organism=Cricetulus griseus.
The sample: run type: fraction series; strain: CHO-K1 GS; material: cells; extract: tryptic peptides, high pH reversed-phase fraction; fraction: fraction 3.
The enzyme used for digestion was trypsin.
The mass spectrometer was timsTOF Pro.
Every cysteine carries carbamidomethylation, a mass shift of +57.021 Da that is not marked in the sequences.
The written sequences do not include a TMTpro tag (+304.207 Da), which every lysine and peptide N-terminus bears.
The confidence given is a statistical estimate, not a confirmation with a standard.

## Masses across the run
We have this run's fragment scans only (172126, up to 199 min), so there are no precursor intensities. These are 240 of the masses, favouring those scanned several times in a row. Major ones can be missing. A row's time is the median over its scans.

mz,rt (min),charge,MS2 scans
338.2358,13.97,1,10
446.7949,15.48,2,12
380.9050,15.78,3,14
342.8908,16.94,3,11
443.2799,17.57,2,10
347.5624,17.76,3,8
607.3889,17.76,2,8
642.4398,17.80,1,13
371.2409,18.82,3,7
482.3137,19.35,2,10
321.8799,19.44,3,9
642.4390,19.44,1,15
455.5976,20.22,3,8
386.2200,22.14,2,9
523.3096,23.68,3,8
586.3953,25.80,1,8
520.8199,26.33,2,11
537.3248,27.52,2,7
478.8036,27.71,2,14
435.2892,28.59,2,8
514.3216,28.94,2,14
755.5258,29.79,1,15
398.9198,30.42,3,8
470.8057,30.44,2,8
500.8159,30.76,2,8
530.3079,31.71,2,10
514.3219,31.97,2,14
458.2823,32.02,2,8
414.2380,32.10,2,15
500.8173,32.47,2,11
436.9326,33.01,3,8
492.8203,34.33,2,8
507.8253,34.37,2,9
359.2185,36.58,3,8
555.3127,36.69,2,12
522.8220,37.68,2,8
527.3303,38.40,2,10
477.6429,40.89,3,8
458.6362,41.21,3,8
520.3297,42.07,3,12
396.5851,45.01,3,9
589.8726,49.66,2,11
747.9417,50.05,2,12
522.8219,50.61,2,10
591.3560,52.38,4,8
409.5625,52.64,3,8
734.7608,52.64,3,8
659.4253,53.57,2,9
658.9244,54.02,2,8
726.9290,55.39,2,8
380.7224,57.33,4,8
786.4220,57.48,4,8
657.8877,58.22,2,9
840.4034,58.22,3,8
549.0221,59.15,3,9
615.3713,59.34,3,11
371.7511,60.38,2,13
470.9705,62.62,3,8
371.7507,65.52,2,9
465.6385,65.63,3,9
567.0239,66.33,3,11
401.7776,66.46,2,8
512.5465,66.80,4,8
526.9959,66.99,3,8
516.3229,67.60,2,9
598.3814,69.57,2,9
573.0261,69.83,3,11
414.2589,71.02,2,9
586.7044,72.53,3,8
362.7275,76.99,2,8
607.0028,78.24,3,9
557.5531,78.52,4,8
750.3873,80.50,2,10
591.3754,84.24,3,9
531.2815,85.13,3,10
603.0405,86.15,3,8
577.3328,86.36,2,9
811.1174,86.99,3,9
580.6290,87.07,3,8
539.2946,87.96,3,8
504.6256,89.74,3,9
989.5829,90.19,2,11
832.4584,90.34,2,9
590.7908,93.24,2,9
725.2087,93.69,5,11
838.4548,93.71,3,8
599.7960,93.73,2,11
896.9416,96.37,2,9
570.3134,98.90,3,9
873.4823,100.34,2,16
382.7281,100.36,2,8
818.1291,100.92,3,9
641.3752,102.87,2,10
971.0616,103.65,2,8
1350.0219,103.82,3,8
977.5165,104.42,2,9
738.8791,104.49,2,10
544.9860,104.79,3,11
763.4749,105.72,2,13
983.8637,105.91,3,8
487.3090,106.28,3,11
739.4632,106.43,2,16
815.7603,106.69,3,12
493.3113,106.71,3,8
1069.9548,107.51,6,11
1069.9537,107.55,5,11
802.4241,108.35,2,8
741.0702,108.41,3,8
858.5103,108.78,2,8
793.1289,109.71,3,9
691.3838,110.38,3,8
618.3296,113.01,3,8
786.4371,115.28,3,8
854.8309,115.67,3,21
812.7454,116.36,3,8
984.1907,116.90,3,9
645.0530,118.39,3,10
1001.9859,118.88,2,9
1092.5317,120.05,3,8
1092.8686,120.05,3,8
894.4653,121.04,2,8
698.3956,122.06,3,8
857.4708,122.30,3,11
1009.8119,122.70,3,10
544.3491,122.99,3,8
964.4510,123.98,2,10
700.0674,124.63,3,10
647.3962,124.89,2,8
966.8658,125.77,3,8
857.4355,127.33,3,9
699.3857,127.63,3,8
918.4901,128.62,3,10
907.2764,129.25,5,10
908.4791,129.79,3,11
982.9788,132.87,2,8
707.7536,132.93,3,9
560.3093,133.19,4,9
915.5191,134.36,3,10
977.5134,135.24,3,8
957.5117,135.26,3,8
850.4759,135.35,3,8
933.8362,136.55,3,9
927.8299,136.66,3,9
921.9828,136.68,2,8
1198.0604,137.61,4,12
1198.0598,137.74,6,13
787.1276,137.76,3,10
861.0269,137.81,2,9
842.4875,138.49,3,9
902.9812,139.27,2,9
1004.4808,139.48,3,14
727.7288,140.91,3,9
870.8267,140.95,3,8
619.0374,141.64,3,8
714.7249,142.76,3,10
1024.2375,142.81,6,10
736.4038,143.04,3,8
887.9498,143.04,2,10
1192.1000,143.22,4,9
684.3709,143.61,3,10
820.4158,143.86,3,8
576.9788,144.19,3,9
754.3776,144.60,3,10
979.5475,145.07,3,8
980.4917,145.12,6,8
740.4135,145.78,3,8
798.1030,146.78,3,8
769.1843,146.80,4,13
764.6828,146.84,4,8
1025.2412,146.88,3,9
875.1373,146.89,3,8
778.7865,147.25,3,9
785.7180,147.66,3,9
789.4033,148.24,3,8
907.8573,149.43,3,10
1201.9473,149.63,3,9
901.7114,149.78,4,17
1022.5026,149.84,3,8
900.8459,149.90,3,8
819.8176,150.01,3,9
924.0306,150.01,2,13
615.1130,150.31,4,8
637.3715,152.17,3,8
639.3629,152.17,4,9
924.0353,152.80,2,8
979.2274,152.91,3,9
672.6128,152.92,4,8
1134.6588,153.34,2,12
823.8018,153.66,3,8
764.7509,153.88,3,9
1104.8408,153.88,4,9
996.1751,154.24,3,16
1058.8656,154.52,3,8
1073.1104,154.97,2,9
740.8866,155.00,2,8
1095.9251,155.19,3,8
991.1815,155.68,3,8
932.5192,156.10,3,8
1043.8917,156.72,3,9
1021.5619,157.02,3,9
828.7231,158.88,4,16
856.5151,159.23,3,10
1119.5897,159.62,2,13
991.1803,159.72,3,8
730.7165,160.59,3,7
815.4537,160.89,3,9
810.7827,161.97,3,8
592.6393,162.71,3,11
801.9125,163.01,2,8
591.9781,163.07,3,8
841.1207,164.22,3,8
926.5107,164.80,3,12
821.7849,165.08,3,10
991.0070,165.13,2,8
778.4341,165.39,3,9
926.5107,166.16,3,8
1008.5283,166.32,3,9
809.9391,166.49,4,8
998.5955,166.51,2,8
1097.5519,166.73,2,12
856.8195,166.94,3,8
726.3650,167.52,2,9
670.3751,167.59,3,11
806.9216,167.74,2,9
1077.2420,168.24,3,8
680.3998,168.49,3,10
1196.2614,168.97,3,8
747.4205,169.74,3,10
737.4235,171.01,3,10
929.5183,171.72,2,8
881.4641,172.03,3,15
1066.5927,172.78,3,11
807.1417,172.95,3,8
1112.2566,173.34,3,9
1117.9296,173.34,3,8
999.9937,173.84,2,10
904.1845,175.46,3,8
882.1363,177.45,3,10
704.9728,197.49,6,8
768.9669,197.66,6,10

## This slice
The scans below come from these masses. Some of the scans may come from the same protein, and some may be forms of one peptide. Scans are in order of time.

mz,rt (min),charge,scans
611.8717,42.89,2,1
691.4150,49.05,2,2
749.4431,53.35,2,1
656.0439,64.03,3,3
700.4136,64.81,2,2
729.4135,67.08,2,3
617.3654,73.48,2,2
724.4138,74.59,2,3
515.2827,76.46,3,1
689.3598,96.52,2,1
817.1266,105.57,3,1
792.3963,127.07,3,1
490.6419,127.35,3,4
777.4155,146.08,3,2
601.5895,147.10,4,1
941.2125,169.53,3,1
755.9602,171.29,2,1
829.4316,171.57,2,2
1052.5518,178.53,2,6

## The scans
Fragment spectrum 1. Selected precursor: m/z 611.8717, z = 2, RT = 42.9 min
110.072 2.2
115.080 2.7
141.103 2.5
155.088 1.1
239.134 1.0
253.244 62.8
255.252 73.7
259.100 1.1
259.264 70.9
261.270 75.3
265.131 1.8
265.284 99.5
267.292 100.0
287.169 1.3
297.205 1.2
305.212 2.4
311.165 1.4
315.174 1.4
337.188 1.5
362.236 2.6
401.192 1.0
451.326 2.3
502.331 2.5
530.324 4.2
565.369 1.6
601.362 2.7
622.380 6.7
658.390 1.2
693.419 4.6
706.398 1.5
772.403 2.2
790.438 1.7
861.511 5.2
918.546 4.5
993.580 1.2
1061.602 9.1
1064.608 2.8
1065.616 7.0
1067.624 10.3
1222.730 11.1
Matched peaks:
451.326 y1 +K
565.369 y2 +N
622.380 y3 +G
693.419 y4 +A
861.511 y6 +PA
362.236 b1 +G
530.324 b3 +PA
601.362 b4 +A
658.390 b5 +G
502.331 a3
305.212 whole tag
Proposed peptides: {"GPAAGNK": "75%", "none of these": "25%"}

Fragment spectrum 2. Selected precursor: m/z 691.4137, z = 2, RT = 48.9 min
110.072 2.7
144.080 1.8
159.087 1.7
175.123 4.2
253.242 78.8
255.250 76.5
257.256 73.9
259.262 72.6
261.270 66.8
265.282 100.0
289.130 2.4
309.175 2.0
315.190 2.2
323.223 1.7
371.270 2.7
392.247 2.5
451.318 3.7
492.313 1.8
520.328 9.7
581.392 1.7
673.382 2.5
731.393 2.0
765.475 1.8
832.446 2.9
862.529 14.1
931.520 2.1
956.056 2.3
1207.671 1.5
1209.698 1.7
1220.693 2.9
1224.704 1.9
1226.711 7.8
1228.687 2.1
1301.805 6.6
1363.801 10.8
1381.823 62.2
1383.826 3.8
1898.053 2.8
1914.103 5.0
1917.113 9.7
Matched peaks:
451.318 y1 +K
765.475 y4 +NTV
862.529 y5 +P
392.247 b1 +S
731.393 b4 +QPN
832.446 b5 +T
931.520 b6 +V
492.313 a2
1381.823 precursor
Proposed peptides: {"SQPNTVK": "75%", "NTPTNVK": "15%"}
The evidence is split between these peptides.

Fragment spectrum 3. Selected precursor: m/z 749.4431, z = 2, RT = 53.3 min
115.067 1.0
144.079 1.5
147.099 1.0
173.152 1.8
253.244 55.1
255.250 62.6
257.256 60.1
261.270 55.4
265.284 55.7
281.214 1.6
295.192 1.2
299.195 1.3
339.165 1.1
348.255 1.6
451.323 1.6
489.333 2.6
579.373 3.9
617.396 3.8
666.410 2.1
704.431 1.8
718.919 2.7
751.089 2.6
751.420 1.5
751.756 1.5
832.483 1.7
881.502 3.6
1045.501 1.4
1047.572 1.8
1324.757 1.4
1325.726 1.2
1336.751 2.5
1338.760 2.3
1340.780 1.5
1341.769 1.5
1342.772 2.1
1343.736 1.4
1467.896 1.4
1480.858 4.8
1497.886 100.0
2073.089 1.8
Matched peaks:
451.323 y1 +K
579.373 y2 +Q
666.410 y3 +S
881.502 y5 +SQ
489.333 b2 +AL
617.396 b3 +Q
704.431 b4 +S
832.483 b5 +Q
1047.572 b7 +SQ
348.255 a1
1497.886 precursor
Proposed peptides: {"ALQSQSQK": "85%", "none of these": "15%"}

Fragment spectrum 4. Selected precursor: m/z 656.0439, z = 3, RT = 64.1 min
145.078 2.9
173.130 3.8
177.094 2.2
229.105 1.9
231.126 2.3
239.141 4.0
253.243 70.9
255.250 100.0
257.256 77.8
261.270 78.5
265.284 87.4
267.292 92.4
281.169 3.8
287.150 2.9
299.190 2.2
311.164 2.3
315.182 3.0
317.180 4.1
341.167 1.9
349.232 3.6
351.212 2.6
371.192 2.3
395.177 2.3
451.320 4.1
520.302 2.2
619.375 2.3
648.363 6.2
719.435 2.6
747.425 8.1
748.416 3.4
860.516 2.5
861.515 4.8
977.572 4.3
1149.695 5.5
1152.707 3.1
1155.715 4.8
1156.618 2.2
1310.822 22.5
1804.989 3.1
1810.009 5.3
Matched peaks:
977.572 y6
520.302 b2 +NT
619.375 b3 +V
748.416 b4 +E
Proposed peptides: {"NTVELQPESGKR": "90%"}

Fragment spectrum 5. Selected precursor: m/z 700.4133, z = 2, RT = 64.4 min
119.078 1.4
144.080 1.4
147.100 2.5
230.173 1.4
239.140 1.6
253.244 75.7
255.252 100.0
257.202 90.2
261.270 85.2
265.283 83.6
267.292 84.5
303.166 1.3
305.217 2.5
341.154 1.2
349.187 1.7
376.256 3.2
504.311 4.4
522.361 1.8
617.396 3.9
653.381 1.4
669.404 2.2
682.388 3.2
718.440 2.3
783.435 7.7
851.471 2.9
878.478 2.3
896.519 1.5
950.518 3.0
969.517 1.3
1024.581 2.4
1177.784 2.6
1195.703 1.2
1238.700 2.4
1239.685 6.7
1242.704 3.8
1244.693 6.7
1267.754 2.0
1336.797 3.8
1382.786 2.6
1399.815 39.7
Matched peaks:
522.361 y2 +AK
682.388 y3 +C
783.435 y4 +T
896.519 y5 +I
1024.581 y6 +Q
376.256 b1 +A
504.311 b2 +Q
617.396 b3 +I
718.440 b4 +T
878.478 b5 +C
305.217 whole tag
Proposed peptides: {"AQITCAK": "90%"}

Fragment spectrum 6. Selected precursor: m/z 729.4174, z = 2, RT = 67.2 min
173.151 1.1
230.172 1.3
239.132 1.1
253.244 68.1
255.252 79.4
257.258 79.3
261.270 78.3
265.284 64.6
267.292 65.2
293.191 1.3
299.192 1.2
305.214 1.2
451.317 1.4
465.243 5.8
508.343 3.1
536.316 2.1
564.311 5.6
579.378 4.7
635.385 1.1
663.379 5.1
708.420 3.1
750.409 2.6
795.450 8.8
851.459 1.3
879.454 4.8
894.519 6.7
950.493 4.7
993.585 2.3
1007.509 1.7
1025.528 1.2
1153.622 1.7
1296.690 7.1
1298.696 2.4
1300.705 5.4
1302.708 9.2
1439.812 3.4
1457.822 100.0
Matched peaks:
451.317 y1 +K
508.343 y2 +G
579.378 y3 +A
708.420 y4 +E
795.450 y5 +S
894.519 y6 +V
993.585 y7 +V
465.243 b1 +C
564.311 b2 +V
663.379 b3 +V
750.409 b4 +S
879.454 b5 +E
950.493 b6 +A
1007.509 b7 +G
536.316 a2
635.385 a3
851.459 a5
1457.822 precursor
305.214 whole tag
Proposed peptides: {"CVVSEAGK": "90%"}

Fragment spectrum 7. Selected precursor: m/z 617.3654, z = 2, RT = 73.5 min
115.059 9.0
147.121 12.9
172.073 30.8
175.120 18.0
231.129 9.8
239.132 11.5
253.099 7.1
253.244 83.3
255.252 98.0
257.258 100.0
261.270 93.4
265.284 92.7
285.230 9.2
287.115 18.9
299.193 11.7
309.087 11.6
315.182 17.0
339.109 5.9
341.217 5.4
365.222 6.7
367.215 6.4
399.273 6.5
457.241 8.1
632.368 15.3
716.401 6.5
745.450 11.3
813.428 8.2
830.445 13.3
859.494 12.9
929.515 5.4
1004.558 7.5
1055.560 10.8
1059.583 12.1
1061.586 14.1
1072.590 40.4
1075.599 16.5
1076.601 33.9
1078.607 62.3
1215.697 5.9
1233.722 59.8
Matched peaks:
175.120 y1 +R
716.401 y7
830.445 y8 +N
632.368 b4
745.450 b5 +L
859.494 b6 +N
1233.722 precursor
Proposed peptides: {"VNGGLNLSR": "90%"}

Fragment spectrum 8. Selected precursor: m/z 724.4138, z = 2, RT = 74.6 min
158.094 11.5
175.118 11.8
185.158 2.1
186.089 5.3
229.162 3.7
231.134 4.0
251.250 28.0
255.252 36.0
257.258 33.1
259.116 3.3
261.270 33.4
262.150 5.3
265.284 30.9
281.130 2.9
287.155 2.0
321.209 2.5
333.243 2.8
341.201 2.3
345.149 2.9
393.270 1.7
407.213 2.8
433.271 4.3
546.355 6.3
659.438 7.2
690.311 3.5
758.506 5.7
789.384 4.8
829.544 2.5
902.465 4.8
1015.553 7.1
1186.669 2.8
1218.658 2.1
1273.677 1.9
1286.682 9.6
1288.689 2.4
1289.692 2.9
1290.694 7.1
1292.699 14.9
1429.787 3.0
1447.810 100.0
Matched peaks:
175.118 y1 +R
262.150 y2 +S
690.311 y7
789.384 y8 +V
902.465 y9 +I
1015.553 y10 +L
433.271 b1 +Q
546.355 b2 +L
659.438 b3 +I
758.506 b4 +V
829.544 b5 +A
1186.669 b9
158.094 y1-NH3
1447.810 precursor
Proposed peptides: {"QLIVANAGDSR": "99%"}

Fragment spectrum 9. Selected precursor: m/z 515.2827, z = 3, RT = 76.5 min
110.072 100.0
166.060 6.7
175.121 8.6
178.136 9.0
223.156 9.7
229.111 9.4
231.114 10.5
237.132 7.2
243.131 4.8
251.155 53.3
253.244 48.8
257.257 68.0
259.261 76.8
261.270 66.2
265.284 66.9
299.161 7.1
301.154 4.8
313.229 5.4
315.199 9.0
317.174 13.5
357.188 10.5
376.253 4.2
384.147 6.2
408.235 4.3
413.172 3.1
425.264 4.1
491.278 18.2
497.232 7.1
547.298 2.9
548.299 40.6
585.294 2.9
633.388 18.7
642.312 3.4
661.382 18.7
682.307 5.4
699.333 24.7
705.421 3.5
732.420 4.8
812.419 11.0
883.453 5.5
Matched peaks:
175.121 y1 +R
425.264 y3 +HL
585.294 y4 +C
642.312 y5 +G
699.333 y6 +G
812.419 y7 +L
883.453 y8 +A
376.253 b1 +A
491.278 b2 +D
548.299 b3 +G
661.382 b4 +L
732.420 b5 +A
408.235 y3-NH3
682.307 y6-NH3
633.388 a4
110.072 Imm-H
Proposed peptides: {"ADGLALGGCHLR": "99%"}

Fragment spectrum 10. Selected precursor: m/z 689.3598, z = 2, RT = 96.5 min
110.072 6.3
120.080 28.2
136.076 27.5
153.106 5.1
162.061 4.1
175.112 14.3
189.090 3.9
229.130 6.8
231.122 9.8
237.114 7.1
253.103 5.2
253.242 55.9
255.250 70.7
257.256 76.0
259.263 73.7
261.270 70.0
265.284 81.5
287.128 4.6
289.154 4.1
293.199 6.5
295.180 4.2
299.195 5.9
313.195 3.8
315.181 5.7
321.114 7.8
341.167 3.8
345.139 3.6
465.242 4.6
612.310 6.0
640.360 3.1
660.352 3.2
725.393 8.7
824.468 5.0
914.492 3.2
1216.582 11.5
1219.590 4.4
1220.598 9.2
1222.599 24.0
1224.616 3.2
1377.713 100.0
Matched peaks:
465.242 b1 +C
612.310 b2 +F
725.393 b3 +L
824.468 b4 +V
1377.713 precursor
120.080 Imm-F
136.076 Imm-Y
Proposed peptides: {"CFLVYSER": "90%"}

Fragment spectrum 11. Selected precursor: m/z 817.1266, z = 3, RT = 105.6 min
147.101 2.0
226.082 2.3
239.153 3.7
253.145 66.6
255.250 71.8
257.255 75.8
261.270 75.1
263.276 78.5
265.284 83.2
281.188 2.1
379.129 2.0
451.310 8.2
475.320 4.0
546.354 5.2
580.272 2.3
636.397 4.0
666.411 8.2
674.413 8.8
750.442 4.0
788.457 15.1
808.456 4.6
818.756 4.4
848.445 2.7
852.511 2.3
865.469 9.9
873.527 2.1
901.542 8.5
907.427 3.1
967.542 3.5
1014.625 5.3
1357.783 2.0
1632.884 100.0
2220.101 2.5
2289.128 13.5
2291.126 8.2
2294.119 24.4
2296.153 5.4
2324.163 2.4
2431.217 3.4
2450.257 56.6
Matched peaks:
636.397 y3 +GQK
750.442 y4 +N
865.469 y5 +D
475.320 b2 +VA
546.354 b3 +A
674.413 b4 +Q
788.457 b5 +N
901.542 b6 +L
1014.625 b7 +I
1357.783 b10 +QNT
848.445 y5-NH3
Proposed peptides: {"VAAQNLIQNTNIDNGQK": "90%"}

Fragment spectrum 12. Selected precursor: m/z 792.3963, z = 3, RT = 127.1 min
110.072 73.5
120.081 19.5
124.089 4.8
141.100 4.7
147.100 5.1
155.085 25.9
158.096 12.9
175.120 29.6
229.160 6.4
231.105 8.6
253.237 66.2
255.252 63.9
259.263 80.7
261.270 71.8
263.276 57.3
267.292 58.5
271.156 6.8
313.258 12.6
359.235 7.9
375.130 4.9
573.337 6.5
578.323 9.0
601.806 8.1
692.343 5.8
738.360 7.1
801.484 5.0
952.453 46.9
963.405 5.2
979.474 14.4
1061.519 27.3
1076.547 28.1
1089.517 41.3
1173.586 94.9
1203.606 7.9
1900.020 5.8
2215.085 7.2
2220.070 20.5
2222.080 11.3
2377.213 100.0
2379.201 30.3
Matched peaks:
175.120 y1 +R
359.235 y3 +AL
573.337 y5 +VD
979.474 y9
1076.547 y10 +P
1173.586 y11 +P
578.323 b2 +CL
738.360 b3 +C
952.453 b5 +VD
1089.517 b6 +H
601.806 b7 2+ +L
1061.519 a6
110.072 Imm-H
120.081 Imm-F
Proposed peptides: {"CLCVDHLPPGFSDVDALR": "99%"}

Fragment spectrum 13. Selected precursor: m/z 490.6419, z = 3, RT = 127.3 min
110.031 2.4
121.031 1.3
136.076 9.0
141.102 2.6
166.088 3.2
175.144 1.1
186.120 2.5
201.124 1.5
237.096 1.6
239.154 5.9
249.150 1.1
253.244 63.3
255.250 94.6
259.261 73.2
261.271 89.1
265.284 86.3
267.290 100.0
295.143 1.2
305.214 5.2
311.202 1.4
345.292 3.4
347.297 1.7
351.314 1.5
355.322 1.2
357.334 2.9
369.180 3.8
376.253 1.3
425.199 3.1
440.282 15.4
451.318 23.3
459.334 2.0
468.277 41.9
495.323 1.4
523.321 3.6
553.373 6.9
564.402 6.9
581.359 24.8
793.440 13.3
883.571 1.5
Matched peaks:
451.318 y1 +K
564.402 y2 +I
468.277 b1 +Y
581.359 b2 +L
793.440 b4 +PD
440.282 a1
136.076 Imm-Y
305.214 whole tag
Proposed peptides: {"YLPDIIK": "99%"}

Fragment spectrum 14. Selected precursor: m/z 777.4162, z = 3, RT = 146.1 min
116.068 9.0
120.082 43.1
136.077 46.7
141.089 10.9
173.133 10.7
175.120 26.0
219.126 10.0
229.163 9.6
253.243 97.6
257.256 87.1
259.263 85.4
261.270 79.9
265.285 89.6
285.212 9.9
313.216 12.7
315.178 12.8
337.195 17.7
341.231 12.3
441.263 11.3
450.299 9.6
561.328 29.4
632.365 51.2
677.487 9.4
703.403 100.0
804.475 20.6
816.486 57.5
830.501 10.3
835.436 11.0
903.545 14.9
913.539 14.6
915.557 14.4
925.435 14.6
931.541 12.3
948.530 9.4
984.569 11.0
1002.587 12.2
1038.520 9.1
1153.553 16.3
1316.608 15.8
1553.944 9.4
Matched peaks:
175.120 y1 +R
925.435 y8
1038.520 y9 +I
1153.553 y10 +D
1316.608 y11 +Y
561.328 b3 +GAQ
632.365 b4 +A
703.403 b5 +A
816.486 b6 +I
915.557 b7 +V
120.082 Imm-F
136.077 Imm-Y
Proposed peptides: {"GAQAAIVVYDITNTDTFAR": "99%"}

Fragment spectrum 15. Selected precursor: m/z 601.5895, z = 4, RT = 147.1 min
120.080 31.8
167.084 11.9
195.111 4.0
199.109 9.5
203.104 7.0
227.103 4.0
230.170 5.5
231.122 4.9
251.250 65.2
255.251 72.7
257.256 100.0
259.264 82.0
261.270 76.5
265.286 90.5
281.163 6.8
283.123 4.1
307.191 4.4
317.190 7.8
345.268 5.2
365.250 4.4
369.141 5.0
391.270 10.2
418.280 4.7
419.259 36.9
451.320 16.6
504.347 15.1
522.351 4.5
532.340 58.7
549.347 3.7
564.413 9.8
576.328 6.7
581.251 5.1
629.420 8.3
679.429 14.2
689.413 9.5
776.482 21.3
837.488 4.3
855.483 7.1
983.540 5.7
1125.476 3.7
Matched peaks:
451.320 y1 +K
679.429 y3 +DI
776.482 y4 +P
419.259 b1 +N
532.340 b2 +L
855.483 b5 +PPE
837.488 b5-H2O
504.347 a2
581.251 PPEEQ internal
Proposed peptides: {"NLPPEEQMISALPDIK": "90%"}

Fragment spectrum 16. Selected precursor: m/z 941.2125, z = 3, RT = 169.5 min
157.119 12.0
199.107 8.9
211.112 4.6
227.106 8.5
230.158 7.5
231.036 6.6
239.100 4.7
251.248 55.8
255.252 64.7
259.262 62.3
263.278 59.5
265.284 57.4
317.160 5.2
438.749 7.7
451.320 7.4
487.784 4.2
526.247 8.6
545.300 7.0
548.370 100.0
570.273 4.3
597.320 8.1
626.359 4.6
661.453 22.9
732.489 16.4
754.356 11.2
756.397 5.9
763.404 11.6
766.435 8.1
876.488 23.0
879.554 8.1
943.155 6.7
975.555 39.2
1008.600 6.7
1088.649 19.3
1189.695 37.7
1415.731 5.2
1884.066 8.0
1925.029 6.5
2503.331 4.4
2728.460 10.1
Matched peaks:
451.320 y1 +K
548.370 y2 +P
661.453 y3 +L
732.489 y4 +A
879.554 y5 +F
1008.600 y6 +E
763.404 b4
876.488 b5 +I
975.555 b6 +V
1088.649 b7 +L
1189.695 b8 +T
1925.029 b15-H2O
526.247 PELEG internal
Proposed peptides: {"LGCQIVLTPELEGVEFALPK": "90%"}

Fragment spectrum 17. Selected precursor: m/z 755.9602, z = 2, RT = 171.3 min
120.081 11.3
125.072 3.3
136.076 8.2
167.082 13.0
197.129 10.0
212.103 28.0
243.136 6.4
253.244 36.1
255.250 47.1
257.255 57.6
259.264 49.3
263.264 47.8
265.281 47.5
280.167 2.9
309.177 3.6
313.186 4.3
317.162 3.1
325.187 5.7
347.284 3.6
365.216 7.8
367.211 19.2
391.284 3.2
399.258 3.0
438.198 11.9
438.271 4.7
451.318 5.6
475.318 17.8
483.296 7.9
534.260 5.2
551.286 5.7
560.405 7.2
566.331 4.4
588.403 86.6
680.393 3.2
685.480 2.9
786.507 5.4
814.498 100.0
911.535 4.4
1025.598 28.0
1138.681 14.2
Matched peaks:
475.318 b2 +GL
588.403 b3 +L
814.498 b5 +PE
911.535 b6 +P
1025.598 b7 +N
1138.681 b8 +I
243.136 y2-NH3
680.393 y6-NH3
560.405 a3
786.507 a5
325.187 PNI internal
438.198 PEPN internal
438.271 PNIL internal
566.331 PNILQ internal
Proposed peptides: {"GLLPEPNILQL": "98%"}

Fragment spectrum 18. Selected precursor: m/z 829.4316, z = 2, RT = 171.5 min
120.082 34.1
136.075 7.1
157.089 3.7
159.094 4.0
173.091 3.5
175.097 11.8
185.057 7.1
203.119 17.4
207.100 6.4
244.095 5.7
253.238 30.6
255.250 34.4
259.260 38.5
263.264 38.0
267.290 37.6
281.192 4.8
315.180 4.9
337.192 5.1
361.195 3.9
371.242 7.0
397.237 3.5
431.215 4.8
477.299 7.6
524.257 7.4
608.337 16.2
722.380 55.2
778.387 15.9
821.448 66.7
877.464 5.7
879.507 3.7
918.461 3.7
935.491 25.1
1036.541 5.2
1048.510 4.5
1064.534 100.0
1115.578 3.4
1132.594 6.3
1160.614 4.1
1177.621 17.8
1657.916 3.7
Matched peaks:
477.299 b2 +TA
608.337 b3 +M
722.380 b4 +N
821.448 b5 +V
935.491 b6 +N
1064.534 b7 +E
1177.621 b8 +I
918.461 b6-NH3
1036.541 a7
120.082 Imm-F
Proposed peptides: {"TAMNVNEIFMAI": "99%"}

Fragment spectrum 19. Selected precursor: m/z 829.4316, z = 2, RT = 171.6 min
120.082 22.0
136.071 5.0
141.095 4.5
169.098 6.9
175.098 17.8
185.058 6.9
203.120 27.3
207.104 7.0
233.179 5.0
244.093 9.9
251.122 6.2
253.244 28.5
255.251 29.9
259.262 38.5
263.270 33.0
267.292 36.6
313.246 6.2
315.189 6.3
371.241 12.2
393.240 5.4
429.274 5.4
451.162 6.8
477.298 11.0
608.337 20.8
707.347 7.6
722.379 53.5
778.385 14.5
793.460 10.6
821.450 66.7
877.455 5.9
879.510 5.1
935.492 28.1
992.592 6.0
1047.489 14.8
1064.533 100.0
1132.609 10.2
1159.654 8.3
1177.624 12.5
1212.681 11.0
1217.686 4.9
Same precursor as scan 18 and at about the same time. Shared peaks include that scan's b2, b3, b4, b5, b6, b7 and b8.
Matched peaks:
477.298 b2 +TA
608.337 b3 +M
722.379 b4 +N
821.450 b5 +V
935.492 b6 +N
1064.533 b7 +E
1177.624 b8 +I
244.093 NE internal
120.082 Imm-F
Proposed peptides: {"TAMNVNEIFMAI": "99%"}

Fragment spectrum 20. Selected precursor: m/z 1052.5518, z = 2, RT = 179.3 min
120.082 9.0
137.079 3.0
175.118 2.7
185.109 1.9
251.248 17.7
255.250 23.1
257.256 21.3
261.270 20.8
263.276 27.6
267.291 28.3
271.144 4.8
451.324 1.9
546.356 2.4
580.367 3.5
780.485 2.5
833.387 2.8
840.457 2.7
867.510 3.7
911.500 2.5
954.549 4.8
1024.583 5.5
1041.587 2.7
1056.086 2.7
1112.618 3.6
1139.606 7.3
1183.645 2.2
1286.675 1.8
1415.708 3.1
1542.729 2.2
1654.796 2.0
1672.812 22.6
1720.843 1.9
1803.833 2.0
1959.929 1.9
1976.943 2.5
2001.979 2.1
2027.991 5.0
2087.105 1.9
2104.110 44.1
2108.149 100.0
Matched peaks: -
Proposed peptides: unidentified
Several fragments fit a peptide of similar m/z: LCYVALDFEQEMATAASSSSLEK (3+, m/z 1053.53): y2 580.367, b4 840.457, y5 867.510, b5 911.500, y6 954.549, b6 1024.583, y8 1112.618, b7 1139.606, y9 1183.645, b8 1286.675, b11 1672.812

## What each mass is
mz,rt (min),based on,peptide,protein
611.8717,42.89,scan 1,GPAAGNK (uncertain),"Rab5c, if the peptide is right"
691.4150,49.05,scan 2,SQPNTVK (uncertain),"Ppm1g, if the peptide is right"
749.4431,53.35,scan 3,ALQSQSQK,Ribonucleoprotein PTB-binding 1 (A0A061I4R2)
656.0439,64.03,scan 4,NTVELQPESGKR,Ppm1g
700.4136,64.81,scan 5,AQITCAK,Med29
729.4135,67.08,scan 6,CVVSEAGK,Ppm1g
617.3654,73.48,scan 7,VNGGLNLSR,Ppm1g
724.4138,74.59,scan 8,QLIVANAGDSR,Ppm1g
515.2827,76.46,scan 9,ADGLALGGCHLR,Ribonucleoprotein PTB-binding 1 (A0A061I4R2)
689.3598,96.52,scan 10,CFLVYSER,Ribonucleoprotein PTB-binding 1 (A0A061I4R2)
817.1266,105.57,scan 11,VAAQNLIQNTNIDNGQK,Med29
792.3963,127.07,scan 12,CLCVDHLPPGFSDVDALR,Ribonucleoprotein PTB-binding 1 (A0A061I4R2)
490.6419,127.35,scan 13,YLPDIIK,Ppm1g
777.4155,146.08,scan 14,GAQAAIVVYDITNTDTFAR,Rab5c
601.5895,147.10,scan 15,NLPPEEQMISALPDIK,Ppm1g
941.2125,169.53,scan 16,LGCQIVLTPELEGVEFALPK,Ribonucleoprotein PTB-binding 1 (A0A061I4R2)
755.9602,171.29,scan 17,GLLPEPNILQL,Ribonucleoprotein PTB-binding 1 (A0A061I4R2)
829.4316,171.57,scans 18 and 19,TAMNVNEIFMAI,Rab5c
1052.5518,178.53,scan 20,not assigned,-

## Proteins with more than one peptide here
- Scans 3, 9, 10, 12, 16 and 17: 6 peptides of Ribonucleoprotein PTB-binding 1 (H671_4g13235, A0A061I4R2). These scans cover residues 161-168, 222-239, 282-293, 323-333, 384-391 and 659-678 of its 693 residues.
- Scans 4, 6, 7, 8, 13 and 15: 6 peptides of Protein phosphatase 1G (Ppm1g, A0A8C2ME51). These scans cover residues 74-80, 345-363, 395-403, 415-430 and 514-525 of its 550 residues. Scan 2 may belong here too.
- Scans 5 and 11: 2 peptides of Mediator of RNA polymerase II transcription subunit 29 (Med29, A0A8C2LHB0). These scans cover residues 80-96 and 169-175 of its 203 residues.
- Scans 14, 18 and 19: 2 peptides of small monomeric GTPase (Rab5c, G3HLW5). These scans cover residues 93-111 and 167-178 of its 216 residues. Scan 1 may belong here too.